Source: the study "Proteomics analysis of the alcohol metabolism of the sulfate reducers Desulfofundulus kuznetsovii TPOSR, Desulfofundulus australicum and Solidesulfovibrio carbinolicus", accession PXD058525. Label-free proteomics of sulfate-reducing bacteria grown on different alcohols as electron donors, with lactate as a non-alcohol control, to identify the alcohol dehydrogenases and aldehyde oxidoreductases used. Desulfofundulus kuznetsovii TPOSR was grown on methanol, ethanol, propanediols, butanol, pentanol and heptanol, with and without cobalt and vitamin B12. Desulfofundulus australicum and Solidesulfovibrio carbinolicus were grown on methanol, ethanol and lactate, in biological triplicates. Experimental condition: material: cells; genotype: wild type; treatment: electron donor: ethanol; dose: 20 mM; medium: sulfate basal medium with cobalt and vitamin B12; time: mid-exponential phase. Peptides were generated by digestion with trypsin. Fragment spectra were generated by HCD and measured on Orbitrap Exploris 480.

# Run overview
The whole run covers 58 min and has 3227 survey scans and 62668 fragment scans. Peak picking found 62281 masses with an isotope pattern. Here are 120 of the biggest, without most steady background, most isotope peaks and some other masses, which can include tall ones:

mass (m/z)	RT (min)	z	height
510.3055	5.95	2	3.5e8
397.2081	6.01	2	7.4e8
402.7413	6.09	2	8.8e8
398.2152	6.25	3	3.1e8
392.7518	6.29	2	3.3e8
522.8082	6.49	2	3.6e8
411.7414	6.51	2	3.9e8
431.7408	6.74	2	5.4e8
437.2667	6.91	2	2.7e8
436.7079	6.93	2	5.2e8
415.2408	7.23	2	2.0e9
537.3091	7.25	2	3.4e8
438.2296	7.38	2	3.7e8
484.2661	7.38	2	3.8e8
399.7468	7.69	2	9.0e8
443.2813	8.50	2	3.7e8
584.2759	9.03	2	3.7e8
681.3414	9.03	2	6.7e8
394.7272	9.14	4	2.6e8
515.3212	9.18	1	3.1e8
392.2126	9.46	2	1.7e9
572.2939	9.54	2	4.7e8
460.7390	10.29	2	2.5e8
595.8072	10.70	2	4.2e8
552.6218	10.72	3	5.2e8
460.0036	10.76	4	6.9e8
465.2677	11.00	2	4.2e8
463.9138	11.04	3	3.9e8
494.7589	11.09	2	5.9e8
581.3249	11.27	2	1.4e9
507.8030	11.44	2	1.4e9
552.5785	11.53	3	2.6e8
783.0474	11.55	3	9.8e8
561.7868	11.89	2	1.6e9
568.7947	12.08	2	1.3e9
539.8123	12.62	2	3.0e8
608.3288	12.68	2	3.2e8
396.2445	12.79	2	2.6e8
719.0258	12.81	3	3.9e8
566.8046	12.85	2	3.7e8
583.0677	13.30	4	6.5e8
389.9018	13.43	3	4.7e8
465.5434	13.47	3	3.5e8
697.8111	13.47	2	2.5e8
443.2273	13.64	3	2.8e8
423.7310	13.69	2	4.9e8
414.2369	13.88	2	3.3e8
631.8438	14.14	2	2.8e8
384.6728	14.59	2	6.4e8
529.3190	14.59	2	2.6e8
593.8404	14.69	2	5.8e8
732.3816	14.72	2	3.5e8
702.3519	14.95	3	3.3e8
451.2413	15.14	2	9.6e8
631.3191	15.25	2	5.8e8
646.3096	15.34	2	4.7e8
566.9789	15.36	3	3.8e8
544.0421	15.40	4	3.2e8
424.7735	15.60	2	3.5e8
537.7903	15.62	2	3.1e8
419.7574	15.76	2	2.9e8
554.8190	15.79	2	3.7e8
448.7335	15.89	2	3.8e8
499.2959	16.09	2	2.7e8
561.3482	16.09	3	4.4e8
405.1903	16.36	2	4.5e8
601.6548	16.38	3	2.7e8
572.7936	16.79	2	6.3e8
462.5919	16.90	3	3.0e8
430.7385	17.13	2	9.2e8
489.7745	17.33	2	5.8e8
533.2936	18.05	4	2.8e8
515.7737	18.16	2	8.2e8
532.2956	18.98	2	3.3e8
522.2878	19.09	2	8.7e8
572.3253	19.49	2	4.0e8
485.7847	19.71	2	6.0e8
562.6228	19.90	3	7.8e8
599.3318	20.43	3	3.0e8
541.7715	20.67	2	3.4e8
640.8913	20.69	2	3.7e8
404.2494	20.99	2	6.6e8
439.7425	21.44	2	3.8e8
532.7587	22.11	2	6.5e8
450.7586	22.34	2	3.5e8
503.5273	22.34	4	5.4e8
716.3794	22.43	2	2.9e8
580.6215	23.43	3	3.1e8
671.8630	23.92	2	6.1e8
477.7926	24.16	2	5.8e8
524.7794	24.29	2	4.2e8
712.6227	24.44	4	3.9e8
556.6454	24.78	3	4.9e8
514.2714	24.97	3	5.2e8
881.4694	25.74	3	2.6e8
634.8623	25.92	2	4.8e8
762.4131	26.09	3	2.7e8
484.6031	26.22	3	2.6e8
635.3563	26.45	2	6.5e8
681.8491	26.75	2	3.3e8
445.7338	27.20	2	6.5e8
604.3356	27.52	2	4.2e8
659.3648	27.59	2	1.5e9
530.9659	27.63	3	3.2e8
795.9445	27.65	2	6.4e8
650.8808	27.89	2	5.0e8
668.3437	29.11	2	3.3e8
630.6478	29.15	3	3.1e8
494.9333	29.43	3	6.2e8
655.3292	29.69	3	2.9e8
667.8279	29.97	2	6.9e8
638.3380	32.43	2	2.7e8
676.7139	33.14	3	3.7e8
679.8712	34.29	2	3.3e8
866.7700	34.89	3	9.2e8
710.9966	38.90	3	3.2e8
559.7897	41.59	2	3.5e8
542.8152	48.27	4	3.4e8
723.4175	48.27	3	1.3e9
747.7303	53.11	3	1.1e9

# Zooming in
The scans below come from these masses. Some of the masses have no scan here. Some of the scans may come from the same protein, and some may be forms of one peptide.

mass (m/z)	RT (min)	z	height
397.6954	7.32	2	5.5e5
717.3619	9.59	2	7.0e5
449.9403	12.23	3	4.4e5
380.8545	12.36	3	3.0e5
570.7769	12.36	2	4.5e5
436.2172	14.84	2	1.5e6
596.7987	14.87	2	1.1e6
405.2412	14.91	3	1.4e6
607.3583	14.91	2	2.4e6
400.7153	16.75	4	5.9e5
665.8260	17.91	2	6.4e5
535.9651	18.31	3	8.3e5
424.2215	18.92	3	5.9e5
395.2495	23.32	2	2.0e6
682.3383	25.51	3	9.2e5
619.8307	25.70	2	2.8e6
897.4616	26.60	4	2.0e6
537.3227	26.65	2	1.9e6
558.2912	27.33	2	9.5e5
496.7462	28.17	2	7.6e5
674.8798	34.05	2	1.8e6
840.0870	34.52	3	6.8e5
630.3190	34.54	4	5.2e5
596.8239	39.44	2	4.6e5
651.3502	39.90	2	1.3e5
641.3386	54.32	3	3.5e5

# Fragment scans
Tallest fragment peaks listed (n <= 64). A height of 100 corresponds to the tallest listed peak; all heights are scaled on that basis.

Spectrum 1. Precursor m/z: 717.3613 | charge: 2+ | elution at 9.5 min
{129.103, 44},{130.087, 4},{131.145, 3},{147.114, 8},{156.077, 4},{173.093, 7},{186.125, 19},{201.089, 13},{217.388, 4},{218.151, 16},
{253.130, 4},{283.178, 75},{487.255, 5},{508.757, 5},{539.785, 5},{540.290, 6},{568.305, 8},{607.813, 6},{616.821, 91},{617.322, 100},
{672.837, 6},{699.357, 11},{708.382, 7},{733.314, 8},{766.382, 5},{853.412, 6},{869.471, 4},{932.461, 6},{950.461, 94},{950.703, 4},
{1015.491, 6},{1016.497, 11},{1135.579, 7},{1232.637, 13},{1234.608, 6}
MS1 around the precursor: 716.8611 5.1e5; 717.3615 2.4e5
Likeliest peptide: AEPGKPSGFASADAK picked at isotope +1 [very strong]
Peak annotations:
y1-H2O	129.10
y1-NH3	130.09
y1	147.11
a2	173.09
internal GK	186.13
b2	201.09
y2	218.15
internal PGK	283.18
y11²⁺	539.79
y11²⁺ iso1	540.29
y13-H2O²⁺	607.81
y13²⁺	616.82
y13²⁺ iso1	617.32
y14-NH3²⁺	672.84
y8	766.38
y9	853.41
y10-H2O	932.46
y10	950.46
y12	1135.58
y13	1232.64

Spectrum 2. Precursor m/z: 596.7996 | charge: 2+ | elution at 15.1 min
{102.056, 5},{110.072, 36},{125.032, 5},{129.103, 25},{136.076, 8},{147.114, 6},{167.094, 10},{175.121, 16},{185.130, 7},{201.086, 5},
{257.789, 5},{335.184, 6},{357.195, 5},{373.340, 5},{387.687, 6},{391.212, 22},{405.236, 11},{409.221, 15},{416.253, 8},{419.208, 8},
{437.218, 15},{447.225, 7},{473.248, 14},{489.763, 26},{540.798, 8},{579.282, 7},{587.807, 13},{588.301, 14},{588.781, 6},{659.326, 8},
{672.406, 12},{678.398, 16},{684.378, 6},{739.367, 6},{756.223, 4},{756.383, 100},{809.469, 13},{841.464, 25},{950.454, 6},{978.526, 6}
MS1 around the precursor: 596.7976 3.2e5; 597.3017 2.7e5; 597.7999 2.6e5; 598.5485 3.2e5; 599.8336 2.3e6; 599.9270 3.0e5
Likeliest peptide: ELGHPWPNSR [very strong]
Peak annotations:
a1	102.06
imm H	110.07
y1	175.12
a4	409.22
b4-H2O	419.21
b4	437.22
y7²⁺	447.23
y4	473.25
y5	659.33
y6-NH3	739.37
y6	756.38
y8	950.45

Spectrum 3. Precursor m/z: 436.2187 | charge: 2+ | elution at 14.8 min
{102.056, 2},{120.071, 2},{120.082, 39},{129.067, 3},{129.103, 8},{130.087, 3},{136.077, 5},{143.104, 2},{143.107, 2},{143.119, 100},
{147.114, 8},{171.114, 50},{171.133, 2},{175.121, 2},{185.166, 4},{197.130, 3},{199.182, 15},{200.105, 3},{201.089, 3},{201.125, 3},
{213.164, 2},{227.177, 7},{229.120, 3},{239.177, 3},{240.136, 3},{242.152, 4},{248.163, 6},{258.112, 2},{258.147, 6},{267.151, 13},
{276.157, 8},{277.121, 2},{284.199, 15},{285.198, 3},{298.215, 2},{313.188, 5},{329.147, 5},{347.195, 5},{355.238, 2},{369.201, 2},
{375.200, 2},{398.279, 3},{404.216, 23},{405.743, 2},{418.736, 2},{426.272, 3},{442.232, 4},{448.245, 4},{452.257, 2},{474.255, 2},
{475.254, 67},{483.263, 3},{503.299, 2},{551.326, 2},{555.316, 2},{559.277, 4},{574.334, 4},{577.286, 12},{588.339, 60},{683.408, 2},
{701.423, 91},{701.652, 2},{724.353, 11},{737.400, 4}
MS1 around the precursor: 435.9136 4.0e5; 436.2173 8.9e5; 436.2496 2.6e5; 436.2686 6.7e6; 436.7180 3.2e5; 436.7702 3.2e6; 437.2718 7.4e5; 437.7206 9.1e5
Likeliest peptide: FFEAETK [strong]
Peak annotations:
imm E	102.06
imm F	120.08
y1-H2O	129.10
y1-NH3	130.09
y1	147.11
y2	248.16
a2	267.15
y4	448.25
y5-H2O	559.28
y5	577.29
y6	724.35
Probably mixed in: AVLLAGAEK, 2+, precursor 436.27. Ions: b2 171.11, y2 276.16, b3 284.20, y3 347.20, y4 404.22, y5 475.25, y6 588.34, y7 701.42

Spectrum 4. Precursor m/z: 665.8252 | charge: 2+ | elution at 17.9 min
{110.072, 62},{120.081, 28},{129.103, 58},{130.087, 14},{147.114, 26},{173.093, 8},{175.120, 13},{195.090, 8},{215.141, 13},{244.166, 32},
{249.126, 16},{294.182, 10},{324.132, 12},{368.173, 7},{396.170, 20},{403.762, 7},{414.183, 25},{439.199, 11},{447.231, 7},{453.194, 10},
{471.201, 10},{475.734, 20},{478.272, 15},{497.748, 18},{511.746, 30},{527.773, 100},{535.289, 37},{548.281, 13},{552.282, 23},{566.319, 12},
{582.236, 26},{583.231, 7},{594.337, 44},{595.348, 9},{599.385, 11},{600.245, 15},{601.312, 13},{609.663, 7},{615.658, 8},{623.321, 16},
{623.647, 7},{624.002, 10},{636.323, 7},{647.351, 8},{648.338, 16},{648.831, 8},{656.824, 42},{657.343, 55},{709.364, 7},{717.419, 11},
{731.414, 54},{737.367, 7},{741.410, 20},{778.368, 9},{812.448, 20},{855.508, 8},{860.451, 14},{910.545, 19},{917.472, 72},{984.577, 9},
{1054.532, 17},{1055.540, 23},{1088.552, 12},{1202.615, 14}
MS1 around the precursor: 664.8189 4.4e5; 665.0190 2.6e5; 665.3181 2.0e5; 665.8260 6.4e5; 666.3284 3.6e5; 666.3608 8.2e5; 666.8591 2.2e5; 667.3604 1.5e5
Likeliest peptide: EFHGEPVGPSFK [strong]
Peak annotations:
imm H	110.07
imm F	120.08
y1-H2O	129.10
y1-NH3	130.09
y1	147.11
internal HG	195.09
a2	249.13
y2	294.18
internal HGE	324.13
b3-H2O	396.17
b3	414.18
b4-H2O	453.19
b4	471.20
b9²⁺	475.73
y4	478.27
y10²⁺	527.77
y5	535.29
b5-H2O	582.24
b5	600.25
y11²⁺	601.31
parent-H2O²⁺	656.82
y7	731.41
b7-H2O	778.37
y8	860.45
y9	917.47
y10	1054.53
y10 iso1	1055.54

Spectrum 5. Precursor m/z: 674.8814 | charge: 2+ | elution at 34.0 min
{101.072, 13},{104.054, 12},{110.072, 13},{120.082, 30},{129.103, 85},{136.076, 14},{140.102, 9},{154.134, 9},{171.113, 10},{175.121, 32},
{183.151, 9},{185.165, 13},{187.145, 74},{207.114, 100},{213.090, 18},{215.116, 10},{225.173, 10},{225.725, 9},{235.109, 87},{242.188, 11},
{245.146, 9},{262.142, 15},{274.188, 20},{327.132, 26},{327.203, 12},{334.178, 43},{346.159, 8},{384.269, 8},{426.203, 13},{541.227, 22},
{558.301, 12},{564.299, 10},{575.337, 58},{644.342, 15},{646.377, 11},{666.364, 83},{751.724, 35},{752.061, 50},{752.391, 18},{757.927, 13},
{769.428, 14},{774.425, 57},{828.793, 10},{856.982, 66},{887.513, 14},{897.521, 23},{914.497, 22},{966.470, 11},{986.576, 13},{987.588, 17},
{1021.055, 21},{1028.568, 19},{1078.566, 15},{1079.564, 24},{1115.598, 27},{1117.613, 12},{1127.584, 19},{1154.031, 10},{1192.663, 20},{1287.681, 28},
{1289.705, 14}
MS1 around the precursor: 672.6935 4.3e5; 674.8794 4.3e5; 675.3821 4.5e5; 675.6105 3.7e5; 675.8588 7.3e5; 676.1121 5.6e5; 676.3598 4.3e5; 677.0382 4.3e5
Likeliest peptide: RILFEDLVMGR [very strong]
Peak annotations:
imm M	104.05
imm F	120.08
y1	175.12
y2-NH3	215.12
y3-NH3	346.16
y5-NH3	558.30
y5	575.34
parent-NH3²⁺	666.36
b6	774.43
b7	887.51
y8	966.47
b8	986.58
y9	1079.56
b9	1117.61
y10	1192.66

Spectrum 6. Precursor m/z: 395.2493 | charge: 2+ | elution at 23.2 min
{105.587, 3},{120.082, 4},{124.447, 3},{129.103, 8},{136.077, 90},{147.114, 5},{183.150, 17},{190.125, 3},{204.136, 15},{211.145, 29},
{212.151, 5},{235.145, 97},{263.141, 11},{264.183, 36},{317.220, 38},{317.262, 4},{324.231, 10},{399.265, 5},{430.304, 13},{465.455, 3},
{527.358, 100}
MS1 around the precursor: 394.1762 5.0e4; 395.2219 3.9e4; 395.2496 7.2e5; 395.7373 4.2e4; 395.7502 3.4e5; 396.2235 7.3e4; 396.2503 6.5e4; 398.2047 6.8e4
Likeliest peptide: YVPLLGK [very strong]
Peak annotations:
y1-H2O	129.10
imm Y	136.08
y1	147.11
internal PL-CO	183.15
y2	204.14
internal PL	211.15
a2	235.15
b2	263.14
y5²⁺	264.18
y3	317.22
internal PLL	324.23
y4	430.30
y5	527.36

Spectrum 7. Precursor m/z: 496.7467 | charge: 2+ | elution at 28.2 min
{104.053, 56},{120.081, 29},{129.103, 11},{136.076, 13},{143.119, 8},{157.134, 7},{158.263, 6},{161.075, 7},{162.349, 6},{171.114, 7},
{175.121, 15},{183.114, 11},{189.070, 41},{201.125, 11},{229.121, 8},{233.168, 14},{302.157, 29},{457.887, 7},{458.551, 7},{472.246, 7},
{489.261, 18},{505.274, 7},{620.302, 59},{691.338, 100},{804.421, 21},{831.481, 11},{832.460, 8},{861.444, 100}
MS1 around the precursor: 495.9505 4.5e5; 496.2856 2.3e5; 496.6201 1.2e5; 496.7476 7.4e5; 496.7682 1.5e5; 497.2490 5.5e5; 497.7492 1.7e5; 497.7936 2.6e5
Likeliest peptide: MGLAMQWR [very strong]
Peak annotations:
imm M	104.05
internal GL-CO	143.12
a2	161.08
internal GL	171.11
y1	175.12
b2	189.07
b3	302.16
y3	489.26
y4	620.30
y5	691.34
y6	804.42
y7	861.44

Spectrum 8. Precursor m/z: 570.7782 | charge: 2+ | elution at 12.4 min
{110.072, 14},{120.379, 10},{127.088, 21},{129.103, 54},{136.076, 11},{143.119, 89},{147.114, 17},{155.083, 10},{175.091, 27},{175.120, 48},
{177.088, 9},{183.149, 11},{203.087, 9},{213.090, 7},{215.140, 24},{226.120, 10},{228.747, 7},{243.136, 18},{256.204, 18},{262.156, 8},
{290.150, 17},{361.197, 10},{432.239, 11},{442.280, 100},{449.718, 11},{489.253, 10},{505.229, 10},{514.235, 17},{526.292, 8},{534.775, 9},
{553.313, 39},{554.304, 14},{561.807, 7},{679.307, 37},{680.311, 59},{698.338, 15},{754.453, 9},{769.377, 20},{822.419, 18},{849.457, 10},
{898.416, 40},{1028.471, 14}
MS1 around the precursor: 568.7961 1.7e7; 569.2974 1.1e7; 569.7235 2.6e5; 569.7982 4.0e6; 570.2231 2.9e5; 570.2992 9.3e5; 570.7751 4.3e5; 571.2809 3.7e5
Likeliest peptide: LEEAEHAWR [very strong]
Peak annotations:
imm H	110.07
y1	175.12
a2	215.14
b2	243.14
y2	361.20
y3	432.24
y7²⁺	449.72
y8-H2O²⁺	505.23
y8²⁺	514.24
y5	698.34
y6	769.38
y7	898.42

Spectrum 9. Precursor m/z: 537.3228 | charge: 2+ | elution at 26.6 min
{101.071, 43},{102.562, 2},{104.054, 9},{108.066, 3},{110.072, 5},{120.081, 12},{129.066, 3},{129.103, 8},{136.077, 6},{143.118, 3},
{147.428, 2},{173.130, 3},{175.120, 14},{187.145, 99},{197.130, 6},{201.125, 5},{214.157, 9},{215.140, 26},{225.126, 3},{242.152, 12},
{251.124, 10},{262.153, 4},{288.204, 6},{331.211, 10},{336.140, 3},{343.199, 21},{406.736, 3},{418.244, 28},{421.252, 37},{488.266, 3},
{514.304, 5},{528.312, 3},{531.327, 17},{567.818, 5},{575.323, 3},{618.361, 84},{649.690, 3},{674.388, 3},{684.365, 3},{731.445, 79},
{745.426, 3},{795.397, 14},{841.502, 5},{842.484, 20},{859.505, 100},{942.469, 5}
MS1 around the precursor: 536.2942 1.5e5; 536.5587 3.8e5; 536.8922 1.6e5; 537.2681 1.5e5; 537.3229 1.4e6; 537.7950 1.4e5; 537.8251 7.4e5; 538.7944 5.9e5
Likeliest peptide: TLQLSLSGVR [very strong]
Peak annotations:
imm Q	101.07
internal LS-CO	173.13
y1	175.12
a2	187.15
b2-H2O	197.13
internal LS	201.13
internal LQ-CO	214.16
b2	215.14
internal LQ	242.15
y3	331.21
b3	343.20
y4	418.24
y8-H2O²⁺	421.25
y5-NH3	514.30
parent-H2O²⁺	528.31
y5	531.33
y6	618.36
y7	731.45
y8-H2O	841.50
y8-NH3	842.48
y8	859.51

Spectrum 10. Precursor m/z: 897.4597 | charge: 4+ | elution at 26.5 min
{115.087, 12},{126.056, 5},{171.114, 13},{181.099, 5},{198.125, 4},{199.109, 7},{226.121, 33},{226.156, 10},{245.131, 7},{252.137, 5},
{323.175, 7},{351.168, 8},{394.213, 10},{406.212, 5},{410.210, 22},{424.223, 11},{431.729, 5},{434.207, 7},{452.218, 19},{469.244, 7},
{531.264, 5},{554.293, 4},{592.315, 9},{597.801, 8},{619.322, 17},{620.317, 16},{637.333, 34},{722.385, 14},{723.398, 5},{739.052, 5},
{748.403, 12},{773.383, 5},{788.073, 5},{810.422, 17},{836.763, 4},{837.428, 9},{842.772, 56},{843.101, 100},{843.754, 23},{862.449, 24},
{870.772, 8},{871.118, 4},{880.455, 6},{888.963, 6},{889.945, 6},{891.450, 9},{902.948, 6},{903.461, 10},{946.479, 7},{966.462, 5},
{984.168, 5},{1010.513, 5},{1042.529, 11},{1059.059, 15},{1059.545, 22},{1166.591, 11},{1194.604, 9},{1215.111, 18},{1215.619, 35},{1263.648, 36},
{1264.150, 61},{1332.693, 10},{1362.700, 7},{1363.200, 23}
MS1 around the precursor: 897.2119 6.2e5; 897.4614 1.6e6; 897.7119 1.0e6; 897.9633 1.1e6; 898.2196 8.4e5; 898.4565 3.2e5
Likeliest peptide: QPAATPAPQPTPPPAQEKPPHDGPLVEDSPKPFF picked at isotope +1 [strong]
Peak annotations:
internal TP-CO	171.11
internal TP-H2O	181.10
a2	198.13
internal TP	199.11
b2	226.12
internal KP	226.16
internal PF	245.13
internal PQP	323.18
b4-NH3	351.17
internal PAPQ	394.21
y3	410.21
internal PQPT	424.22
b5-NH3	452.22
b5	469.24
internal PAQEK	554.29
internal PAPQPT	592.32
b7-H2O	619.32
b7	637.33
y6	722.39
y22³⁺	810.42
y7	837.43
y23³⁺	842.77
y23³⁺ iso1	843.10
b9	862.45
y16²⁺	889.95
y8	966.46
b11-H2O	1042.53
b31³⁺	1059.55
y21²⁺	1166.59
y22²⁺	1215.11
y22²⁺ iso1	1215.62
y23²⁺	1263.65
y23²⁺ iso1	1264.15
y12	1332.69
y25²⁺	1362.70
y25²⁺ iso1	1363.20

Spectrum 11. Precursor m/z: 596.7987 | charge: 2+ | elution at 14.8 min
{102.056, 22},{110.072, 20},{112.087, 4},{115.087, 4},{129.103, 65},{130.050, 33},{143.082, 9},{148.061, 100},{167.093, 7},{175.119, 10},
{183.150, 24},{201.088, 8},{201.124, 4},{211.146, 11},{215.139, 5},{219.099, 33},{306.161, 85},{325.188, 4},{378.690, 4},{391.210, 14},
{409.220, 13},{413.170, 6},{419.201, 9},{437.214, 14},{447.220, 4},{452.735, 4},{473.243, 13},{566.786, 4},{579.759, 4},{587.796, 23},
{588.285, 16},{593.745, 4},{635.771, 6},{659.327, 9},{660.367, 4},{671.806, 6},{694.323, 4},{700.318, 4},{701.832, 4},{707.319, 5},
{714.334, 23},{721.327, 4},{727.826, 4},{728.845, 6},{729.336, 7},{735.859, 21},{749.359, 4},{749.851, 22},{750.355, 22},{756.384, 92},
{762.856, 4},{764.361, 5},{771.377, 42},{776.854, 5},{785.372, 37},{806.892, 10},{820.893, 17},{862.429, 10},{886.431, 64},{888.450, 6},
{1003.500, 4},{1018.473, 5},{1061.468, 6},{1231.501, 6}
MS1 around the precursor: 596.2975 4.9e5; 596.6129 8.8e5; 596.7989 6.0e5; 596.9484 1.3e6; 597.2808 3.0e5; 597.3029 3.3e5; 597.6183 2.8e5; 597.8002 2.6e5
Same precursor as scan 2 and at about the same time. Shared peaks include that scan's b4, y1, y4, y5, y6 and y7²⁺.
Likeliest peptide: ELGHPWPNSR [moderate]
Peak annotations:
a1	102.06
imm H	110.07
imm R-NH3	112.09
y1	175.12
a2	215.14
y6²⁺	378.69
a4	409.22
b4-H2O	419.20
b4	437.21
y7²⁺	447.22
y4	473.24
parent-H2O²⁺	587.80
parent-NH3²⁺	588.29
y5	659.33
y6	756.38
b9	1018.47

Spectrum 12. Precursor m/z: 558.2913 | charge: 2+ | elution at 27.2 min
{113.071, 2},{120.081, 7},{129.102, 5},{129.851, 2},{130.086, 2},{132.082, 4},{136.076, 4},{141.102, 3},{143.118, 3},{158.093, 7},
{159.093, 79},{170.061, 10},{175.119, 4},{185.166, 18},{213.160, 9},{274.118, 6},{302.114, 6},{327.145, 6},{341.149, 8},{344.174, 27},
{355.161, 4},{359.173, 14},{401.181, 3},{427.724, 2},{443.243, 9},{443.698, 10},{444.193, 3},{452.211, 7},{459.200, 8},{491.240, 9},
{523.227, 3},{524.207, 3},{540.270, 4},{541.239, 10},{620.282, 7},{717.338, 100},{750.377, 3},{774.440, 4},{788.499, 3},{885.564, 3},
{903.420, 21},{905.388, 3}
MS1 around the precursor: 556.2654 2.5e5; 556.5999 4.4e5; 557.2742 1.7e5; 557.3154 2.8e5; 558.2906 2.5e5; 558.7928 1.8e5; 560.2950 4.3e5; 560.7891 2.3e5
Likeliest peptide: VLWPENMAR [very strong]
Peak annotations:
y1-NH3	158.09
imm W	159.09
y1	175.12
a2	185.17
b2	213.16
internal PEN	341.15
y6²⁺	359.17
y7-NH3²⁺	443.70
y7²⁺	452.21
y4	491.24
y5	620.28
y6	717.34
y7	903.42

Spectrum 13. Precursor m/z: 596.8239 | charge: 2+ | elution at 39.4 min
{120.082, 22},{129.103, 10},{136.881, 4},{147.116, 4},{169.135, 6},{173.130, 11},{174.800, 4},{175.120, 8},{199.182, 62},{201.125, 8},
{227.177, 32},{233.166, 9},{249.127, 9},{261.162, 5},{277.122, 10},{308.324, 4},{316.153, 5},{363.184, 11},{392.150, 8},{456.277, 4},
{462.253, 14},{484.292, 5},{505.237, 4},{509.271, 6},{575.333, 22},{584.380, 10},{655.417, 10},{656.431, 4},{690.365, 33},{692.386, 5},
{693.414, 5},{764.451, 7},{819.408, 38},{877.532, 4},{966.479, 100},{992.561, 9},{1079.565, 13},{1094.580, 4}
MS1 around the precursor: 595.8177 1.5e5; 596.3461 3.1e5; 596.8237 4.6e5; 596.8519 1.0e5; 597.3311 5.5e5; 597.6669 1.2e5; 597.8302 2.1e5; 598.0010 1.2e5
Compared with scan 5, the neutral mass is about 156.12 Da lighter. Shared peaks include scan 5's y1, y5, y8 and y9.
Likeliest peptide: ILFEDLVMGR [strong]
Peak annotations:
imm F	120.08
y1	175.12
a2	199.18
b2	227.18
internal LF-CO	233.17
internal FE-CO	249.13
internal LF	261.16
internal FE	277.12
y3	363.18
internal FED	392.15
y4	462.25
internal LFED	505.24
y5	575.33
y6	690.37
y7	819.41
y8	966.48
y9	1079.57

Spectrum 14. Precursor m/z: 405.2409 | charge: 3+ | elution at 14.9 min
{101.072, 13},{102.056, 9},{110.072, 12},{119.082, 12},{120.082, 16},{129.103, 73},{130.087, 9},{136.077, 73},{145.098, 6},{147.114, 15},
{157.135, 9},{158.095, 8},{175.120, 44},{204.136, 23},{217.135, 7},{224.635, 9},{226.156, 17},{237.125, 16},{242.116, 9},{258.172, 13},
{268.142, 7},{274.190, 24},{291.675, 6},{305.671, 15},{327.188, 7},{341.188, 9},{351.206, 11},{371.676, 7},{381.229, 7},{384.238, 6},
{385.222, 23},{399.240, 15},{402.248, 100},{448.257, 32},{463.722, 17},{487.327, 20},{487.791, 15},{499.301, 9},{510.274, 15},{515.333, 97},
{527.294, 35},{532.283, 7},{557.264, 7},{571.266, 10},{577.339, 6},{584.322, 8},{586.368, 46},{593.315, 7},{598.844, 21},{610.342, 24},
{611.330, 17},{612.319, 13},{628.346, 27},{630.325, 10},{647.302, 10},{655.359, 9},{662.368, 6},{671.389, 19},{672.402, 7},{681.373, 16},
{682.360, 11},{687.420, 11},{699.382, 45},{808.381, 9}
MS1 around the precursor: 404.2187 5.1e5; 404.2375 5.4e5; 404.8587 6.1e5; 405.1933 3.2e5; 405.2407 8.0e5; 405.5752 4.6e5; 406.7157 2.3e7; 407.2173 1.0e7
Likeliest peptide: QRLETALQVR [very strong]
Peak annotations:
a1	101.07
imm E	102.06
y1-NH3	158.10
y1	175.12
y4²⁺	258.17
b2-NH3	268.14
y2	274.19
b5-H2O²⁺	305.67
b6-H2O²⁺	341.19
b3-NH3	381.23
y3-H2O	384.24
y3-NH3	385.22
parent-H2O³⁺	399.24
y3	402.25
a4	499.30
b4-NH3	510.27
y4	515.33
b4	527.29
y5	586.37
b5	628.35
a6	671.39
b6-H2O	681.37
b6-NH3	682.36
y6	687.42
b6	699.38

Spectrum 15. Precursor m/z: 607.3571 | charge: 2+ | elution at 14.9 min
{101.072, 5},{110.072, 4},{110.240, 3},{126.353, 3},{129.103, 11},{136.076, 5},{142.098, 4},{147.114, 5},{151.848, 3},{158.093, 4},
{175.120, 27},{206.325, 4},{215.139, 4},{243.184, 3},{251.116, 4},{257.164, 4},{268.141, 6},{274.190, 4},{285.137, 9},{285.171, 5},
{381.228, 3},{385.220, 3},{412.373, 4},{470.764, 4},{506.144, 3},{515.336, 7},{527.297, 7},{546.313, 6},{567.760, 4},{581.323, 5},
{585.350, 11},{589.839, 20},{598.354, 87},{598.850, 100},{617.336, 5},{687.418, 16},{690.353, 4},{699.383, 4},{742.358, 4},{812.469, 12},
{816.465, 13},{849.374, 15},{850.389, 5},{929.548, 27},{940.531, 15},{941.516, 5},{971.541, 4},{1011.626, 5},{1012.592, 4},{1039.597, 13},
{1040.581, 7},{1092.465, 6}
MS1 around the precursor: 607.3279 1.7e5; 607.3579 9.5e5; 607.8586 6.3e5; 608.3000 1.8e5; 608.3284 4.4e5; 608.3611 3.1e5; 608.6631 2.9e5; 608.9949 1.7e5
Same neutral mass as scan 14, at another charge and at about the same time. The peaks in common include that scan's b4, b6, y1, y2, y4 and y6.
Likeliest peptide: QRLETALQVR [very strong]
Peak annotations:
a1	101.07
y1-NH3	158.09
y1	175.12
y2-NH3	257.16
b2-NH3	268.14
y2	274.19
b2	285.17
b3-NH3	381.23
y3-NH3	385.22
b8²⁺	470.76
y4	515.34
b4	527.30
parent-H2O²⁺	598.35
parent-NH3²⁺	598.85
y6	687.42
b6	699.38
b7	812.47
y7	816.47
y8	929.55
b8	940.53
b9	1039.60

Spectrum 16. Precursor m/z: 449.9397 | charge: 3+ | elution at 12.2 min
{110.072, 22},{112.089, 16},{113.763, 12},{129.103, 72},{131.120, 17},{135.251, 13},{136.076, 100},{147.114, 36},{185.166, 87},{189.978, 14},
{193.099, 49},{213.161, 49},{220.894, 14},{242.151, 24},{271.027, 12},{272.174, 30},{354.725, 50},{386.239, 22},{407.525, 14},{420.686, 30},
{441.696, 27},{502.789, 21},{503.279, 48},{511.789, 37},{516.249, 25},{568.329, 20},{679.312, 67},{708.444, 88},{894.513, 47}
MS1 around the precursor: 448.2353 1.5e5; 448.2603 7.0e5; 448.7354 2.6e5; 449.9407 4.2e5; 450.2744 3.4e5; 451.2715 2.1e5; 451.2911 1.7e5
Likeliest peptide: IVIQGEPPKPAAK [very strong]
Peak annotations:
y1-H2O	129.10
y1	147.11
a2	185.17
b2	213.16
internal IQ	242.15
y7²⁺	354.73
y4	386.24
y10-H2O²⁺	502.79
y10-NH3²⁺	503.28
y10²⁺	511.79
y11²⁺	568.33
y7	708.44
y9	894.51

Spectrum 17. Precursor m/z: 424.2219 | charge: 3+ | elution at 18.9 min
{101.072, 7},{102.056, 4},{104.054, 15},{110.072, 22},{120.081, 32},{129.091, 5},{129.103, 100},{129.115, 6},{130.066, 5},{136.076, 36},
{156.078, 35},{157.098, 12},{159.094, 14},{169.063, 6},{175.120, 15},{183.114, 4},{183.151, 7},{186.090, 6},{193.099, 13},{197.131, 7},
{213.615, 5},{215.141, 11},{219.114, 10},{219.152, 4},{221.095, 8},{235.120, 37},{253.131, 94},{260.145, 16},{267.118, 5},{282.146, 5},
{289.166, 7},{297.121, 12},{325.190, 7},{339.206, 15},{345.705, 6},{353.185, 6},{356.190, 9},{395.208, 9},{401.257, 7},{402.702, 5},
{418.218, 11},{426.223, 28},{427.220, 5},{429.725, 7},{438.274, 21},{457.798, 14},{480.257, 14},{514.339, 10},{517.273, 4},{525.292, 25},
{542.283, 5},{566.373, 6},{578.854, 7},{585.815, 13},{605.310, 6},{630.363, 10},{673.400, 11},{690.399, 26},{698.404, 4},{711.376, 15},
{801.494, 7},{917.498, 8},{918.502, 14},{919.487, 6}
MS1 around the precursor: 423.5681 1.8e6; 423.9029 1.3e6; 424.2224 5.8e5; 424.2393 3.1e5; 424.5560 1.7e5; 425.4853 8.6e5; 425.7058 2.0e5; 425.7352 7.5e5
Likeliest peptide: QGQVFWVHNR [very strong]
Peak annotations:
a1	101.07
imm H	110.07
imm F	120.08
imm R	129.12
imm W	159.09
b2-NH3	169.06
y1	175.12
b2	186.09
y3²⁺	213.62
y2	289.17
b3-NH3	297.12
y5²⁺	356.19
b4-H2O	395.21
parent-H2O³⁺	418.22
y3	426.22
y6²⁺	429.73
y4	525.29
b5-H2O	542.28
y5	711.38

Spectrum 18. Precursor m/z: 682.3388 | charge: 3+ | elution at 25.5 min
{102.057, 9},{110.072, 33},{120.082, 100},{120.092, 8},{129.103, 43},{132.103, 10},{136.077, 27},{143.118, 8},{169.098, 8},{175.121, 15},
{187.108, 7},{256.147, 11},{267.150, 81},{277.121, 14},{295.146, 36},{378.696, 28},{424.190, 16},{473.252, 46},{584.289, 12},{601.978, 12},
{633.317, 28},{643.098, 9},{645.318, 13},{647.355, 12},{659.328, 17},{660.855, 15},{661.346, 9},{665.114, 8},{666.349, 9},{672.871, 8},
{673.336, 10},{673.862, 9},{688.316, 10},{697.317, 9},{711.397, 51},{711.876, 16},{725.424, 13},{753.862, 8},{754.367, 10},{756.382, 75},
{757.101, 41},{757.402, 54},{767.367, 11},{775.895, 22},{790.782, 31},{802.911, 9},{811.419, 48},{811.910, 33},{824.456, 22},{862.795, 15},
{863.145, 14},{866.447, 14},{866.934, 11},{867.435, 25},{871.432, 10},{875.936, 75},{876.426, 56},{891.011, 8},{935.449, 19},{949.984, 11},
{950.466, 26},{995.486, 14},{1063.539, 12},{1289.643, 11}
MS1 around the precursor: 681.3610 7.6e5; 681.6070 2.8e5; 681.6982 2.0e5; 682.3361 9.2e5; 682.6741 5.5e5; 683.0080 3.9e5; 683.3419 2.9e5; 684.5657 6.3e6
Relative to scan 2, the neutral mass is about 852.41 Da heavier. The peaks in common include scan 2's y1, y4, y5, y6 and y8.
Likeliest peptide: FFEAETKELGHPWPNSR [very strong]
Peak annotations:
imm E	102.06
imm H	110.07
imm F	120.08
y1	175.12
a2	267.15
internal FE	277.12
b2	295.15
y6²⁺	378.70
b3	424.19
y4	473.25
y15³⁺	584.29
y16³⁺	633.32
b11²⁺	645.32
y5	659.33
y11²⁺	660.86
y6	756.38
y13²⁺	775.90
y14²⁺	811.42
y15-H2O²⁺	866.93
y15²⁺	875.94
y7-NH3	876.43
y8	950.47
y9	1063.54

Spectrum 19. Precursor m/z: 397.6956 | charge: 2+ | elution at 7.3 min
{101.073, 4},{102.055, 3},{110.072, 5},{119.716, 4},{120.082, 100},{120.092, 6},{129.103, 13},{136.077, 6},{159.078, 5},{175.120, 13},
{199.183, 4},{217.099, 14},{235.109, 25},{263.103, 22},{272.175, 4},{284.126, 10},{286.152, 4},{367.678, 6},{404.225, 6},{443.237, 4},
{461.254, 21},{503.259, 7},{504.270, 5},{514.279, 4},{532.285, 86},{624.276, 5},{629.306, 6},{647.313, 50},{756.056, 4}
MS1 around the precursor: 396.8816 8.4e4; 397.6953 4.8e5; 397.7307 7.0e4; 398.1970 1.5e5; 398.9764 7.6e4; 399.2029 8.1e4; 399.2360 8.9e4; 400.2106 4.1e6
Likeliest peptide: FDAGTQR [very strong]
Peak annotations:
imm Q	101.07
imm F	120.08
internal GT	159.08
y1	175.12
a2	235.11
b2	263.10
y2-NH3	286.15
y3	404.23
y4-H2O	443.24
y4	461.25
y5-H2O	514.28
y5	532.29
y6-H2O	629.31
y6	647.31

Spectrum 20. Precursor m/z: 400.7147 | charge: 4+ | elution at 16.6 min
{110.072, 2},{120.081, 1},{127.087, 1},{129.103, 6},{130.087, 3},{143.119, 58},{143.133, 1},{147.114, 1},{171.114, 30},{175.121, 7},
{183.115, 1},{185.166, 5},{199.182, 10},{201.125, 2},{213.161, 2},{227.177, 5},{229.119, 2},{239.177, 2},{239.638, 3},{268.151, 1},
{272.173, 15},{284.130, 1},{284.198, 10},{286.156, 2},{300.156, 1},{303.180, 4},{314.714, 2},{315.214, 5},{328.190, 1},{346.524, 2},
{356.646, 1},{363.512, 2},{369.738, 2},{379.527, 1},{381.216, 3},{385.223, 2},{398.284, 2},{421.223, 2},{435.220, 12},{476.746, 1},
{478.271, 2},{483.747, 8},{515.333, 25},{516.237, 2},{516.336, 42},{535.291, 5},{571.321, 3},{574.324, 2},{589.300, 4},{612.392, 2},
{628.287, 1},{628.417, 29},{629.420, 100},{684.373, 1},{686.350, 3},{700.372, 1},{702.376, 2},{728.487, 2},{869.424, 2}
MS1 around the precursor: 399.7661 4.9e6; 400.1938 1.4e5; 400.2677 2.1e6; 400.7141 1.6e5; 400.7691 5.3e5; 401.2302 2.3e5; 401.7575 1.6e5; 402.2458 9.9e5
Against scan 4, this peptide measures about 269.19 Da heavier. The peaks in common include scan 4's y1, y4 and y5. Shifted by that mass: scan 4's b5 to 869.42 (b7 here).
Likeliest peptide: IREFHGEPVGPSFK [strong]
Peak annotations:
imm H	110.07
imm F	120.08
b2-NH3²⁺	127.09
y1-H2O	129.10
y1-NH3	130.09
y1	147.11
y4²⁺	239.64
y5²⁺	268.15
y3	381.22
b7²⁺	435.22
y4	478.27
b8²⁺	483.75
y5	535.29
b7	869.42

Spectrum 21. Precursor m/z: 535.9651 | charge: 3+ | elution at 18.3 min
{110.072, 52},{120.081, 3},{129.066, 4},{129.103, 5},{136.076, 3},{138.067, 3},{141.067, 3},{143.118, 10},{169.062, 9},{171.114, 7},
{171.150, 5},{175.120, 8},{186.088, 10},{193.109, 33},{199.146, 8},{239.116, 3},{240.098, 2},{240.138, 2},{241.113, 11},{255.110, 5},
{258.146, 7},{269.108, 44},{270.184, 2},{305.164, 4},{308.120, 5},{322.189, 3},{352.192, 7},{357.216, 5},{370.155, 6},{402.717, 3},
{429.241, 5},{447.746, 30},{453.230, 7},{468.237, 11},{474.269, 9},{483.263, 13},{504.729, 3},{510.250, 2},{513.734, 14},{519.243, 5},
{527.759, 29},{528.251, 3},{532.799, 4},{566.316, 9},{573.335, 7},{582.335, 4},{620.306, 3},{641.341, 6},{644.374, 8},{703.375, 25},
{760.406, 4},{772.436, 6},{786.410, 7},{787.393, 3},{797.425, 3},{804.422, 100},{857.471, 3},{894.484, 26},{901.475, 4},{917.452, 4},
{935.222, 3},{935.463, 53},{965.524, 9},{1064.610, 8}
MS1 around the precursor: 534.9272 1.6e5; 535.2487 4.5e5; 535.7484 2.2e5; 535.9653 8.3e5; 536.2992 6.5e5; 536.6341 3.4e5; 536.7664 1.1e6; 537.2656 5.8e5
Likeliest peptide: GQSAVVVAPGVHELSR [very strong]
Peak annotations:
imm H	110.07
b2-NH3	169.06
y1	175.12
b2	186.09
internal SAV-H2O	240.14
b3-H2O	255.11
internal SAV	258.15
internal AVV	270.18
internal SAVV	357.22
y8²⁺	447.75
y14³⁺	474.27
y9²⁺	483.26
y10²⁺	532.80
y11²⁺	582.34
y5	641.34
y7	797.43
y8	894.48
y9	965.52

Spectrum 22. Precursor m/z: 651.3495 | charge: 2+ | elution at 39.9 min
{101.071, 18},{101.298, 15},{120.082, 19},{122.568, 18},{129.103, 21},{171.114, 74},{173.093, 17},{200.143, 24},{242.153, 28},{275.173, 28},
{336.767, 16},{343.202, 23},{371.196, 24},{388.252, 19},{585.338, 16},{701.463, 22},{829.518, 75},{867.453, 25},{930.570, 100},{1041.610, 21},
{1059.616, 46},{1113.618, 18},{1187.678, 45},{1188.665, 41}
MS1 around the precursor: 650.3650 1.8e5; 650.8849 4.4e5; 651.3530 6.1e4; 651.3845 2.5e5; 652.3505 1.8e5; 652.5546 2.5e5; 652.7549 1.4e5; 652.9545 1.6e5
Likeliest peptide: not identified

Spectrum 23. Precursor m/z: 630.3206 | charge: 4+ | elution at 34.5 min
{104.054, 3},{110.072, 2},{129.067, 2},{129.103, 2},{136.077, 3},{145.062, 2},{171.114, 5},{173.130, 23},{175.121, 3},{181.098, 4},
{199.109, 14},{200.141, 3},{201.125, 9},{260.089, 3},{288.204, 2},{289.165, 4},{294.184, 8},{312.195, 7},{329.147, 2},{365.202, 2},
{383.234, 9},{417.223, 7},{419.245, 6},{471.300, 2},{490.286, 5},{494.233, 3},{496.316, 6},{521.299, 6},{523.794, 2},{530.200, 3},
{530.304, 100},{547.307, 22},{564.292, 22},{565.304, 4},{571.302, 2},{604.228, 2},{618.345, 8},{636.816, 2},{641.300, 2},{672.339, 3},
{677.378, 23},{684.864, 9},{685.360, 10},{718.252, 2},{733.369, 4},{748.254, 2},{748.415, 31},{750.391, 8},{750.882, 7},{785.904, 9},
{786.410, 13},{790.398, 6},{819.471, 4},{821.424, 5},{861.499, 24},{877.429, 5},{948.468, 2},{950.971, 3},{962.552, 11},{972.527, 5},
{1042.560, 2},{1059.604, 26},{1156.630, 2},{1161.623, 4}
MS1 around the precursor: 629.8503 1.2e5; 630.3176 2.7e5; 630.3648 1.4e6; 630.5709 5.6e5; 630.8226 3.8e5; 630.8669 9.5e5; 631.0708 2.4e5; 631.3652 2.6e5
Likeliest peptide: NIHEFIVRFPDMAASGDAGAMLR [very strong]
Peak annotations:
imm M	104.05
imm H	110.07
y1	175.12
a2	200.14
internal SGD	260.09
y2	288.20
b3	365.20
y3	419.25
y4	490.29
b4	494.23
y5	547.31
y6	618.35
b5	641.30
b11²⁺	684.86
b11²⁺ iso1	685.36
y7	733.37
b12²⁺	750.39
b13²⁺	785.90
b13²⁺ iso1	786.41
y8	790.40
b14²⁺	821.42
y9	877.43
y10	948.47
b17²⁺	950.97
b9	1156.63
Probably mixed in: SIPTLALFQGGR, 2+, precursor 630.36. Ions: b2 201.13, y3 289.17, y4 417.22, y5 564.29, y6 677.38, y7 748.42, y8 861.50, y9 962.55, y10 1059.60

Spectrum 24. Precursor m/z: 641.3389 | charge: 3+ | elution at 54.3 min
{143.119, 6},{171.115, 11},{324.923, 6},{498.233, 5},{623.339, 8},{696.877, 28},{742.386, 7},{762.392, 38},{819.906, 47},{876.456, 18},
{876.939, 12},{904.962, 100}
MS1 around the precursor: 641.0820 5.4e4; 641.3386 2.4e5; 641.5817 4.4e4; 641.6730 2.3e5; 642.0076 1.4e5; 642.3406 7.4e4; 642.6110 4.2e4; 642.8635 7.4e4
Likeliest peptide: IGLDMFLEMLAEEVRR [strong]
Peak annotations:
a2	143.12
b2	171.12
y10²⁺	623.34
y11²⁺	696.88
y6-NH3	742.39
y12²⁺	762.39
y13²⁺	819.91
y14²⁺	876.46
y15²⁺	904.96

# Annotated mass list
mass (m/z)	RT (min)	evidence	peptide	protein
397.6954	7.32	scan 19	FDAGTQR	mfd
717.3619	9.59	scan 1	AEPGKPSGFASADAK picked at isotope +1	SnoaL-like domain-containing protein (A0A4P6HJK9)
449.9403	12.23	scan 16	IVIQGEPPKPAAK	SnoaL-like domain-containing protein (A0A4P6HJK9)
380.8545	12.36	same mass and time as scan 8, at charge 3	LEEAEHAWR	mfd
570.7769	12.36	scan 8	LEEAEHAWR	mfd
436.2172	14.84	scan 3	FFEAETK	mfd
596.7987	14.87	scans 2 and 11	ELGHPWPNSR	mfd
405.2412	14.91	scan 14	QRLETALQVR	mfd
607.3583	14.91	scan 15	QRLETALQVR	mfd
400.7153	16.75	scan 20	IREFHGEPVGPSFK	SnoaL-like domain-containing protein (A0A4P6HJK9)
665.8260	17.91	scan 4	EFHGEPVGPSFK	SnoaL-like domain-containing protein (A0A4P6HJK9)
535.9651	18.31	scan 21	GQSAVVVAPGVHELSR	mfd
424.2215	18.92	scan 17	QGQVFWVHNR	mfd
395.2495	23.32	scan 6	YVPLLGK	SnoaL-like domain-containing protein (A0A4P6HJK9)
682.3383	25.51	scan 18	FFEAETKELGHPWPNSR	mfd
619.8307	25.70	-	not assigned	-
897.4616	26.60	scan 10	QPAATPAPQPTPPPAQEKPPHDGPLVEDSPKPFF picked at isotope +1	SnoaL-like domain-containing protein (A0A4P6HJK9)
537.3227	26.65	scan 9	TLQLSLSGVR	mfd
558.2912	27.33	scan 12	VLWPENMAR	mfd
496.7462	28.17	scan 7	MGLAMQWR	SnoaL-like domain-containing protein (A0A4P6HJK9)
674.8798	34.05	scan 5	RILFEDLVMGR	mfd
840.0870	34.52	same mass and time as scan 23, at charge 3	NIHEFIVRFPDMAASGDAGAMLR	SnoaL-like domain-containing protein (A0A4P6HJK9)
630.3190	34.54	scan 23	NIHEFIVRFPDMAASGDAGAMLR	SnoaL-like domain-containing protein (A0A4P6HJK9)
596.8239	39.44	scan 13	ILFEDLVMGR	mfd
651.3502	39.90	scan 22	not assigned	-
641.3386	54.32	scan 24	IGLDMFLEMLAEEVRR	mfd

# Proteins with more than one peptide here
- Scans 1, 4, 6, 7, 10, 16, 20 and 23: 8 peptides of SnoaL-like domain-containing protein (C3Y92_01525, A0A4P6HJK9, Solidesulfovibrio carbinolicus). These scans cover residues 41-78, 86-92, 117-124, 173-186 and 207-253 of its 253 residues.
- Scans 2, 3, 5, 8, 9, 12, 13, 14, 15, 17, 18, 19, 21 and 24: 13 peptides of Transcription-repair-coupling factor (mfd, A0A4P6HK71, Solidesulfovibrio carbinolicus). These scans cover residues 39-54, 199-205, 250-259, 297-305, 307-332, 340-350, 766-775, 813-822 and 974-989 of its 1148 residues. Scan 11 may belong here too.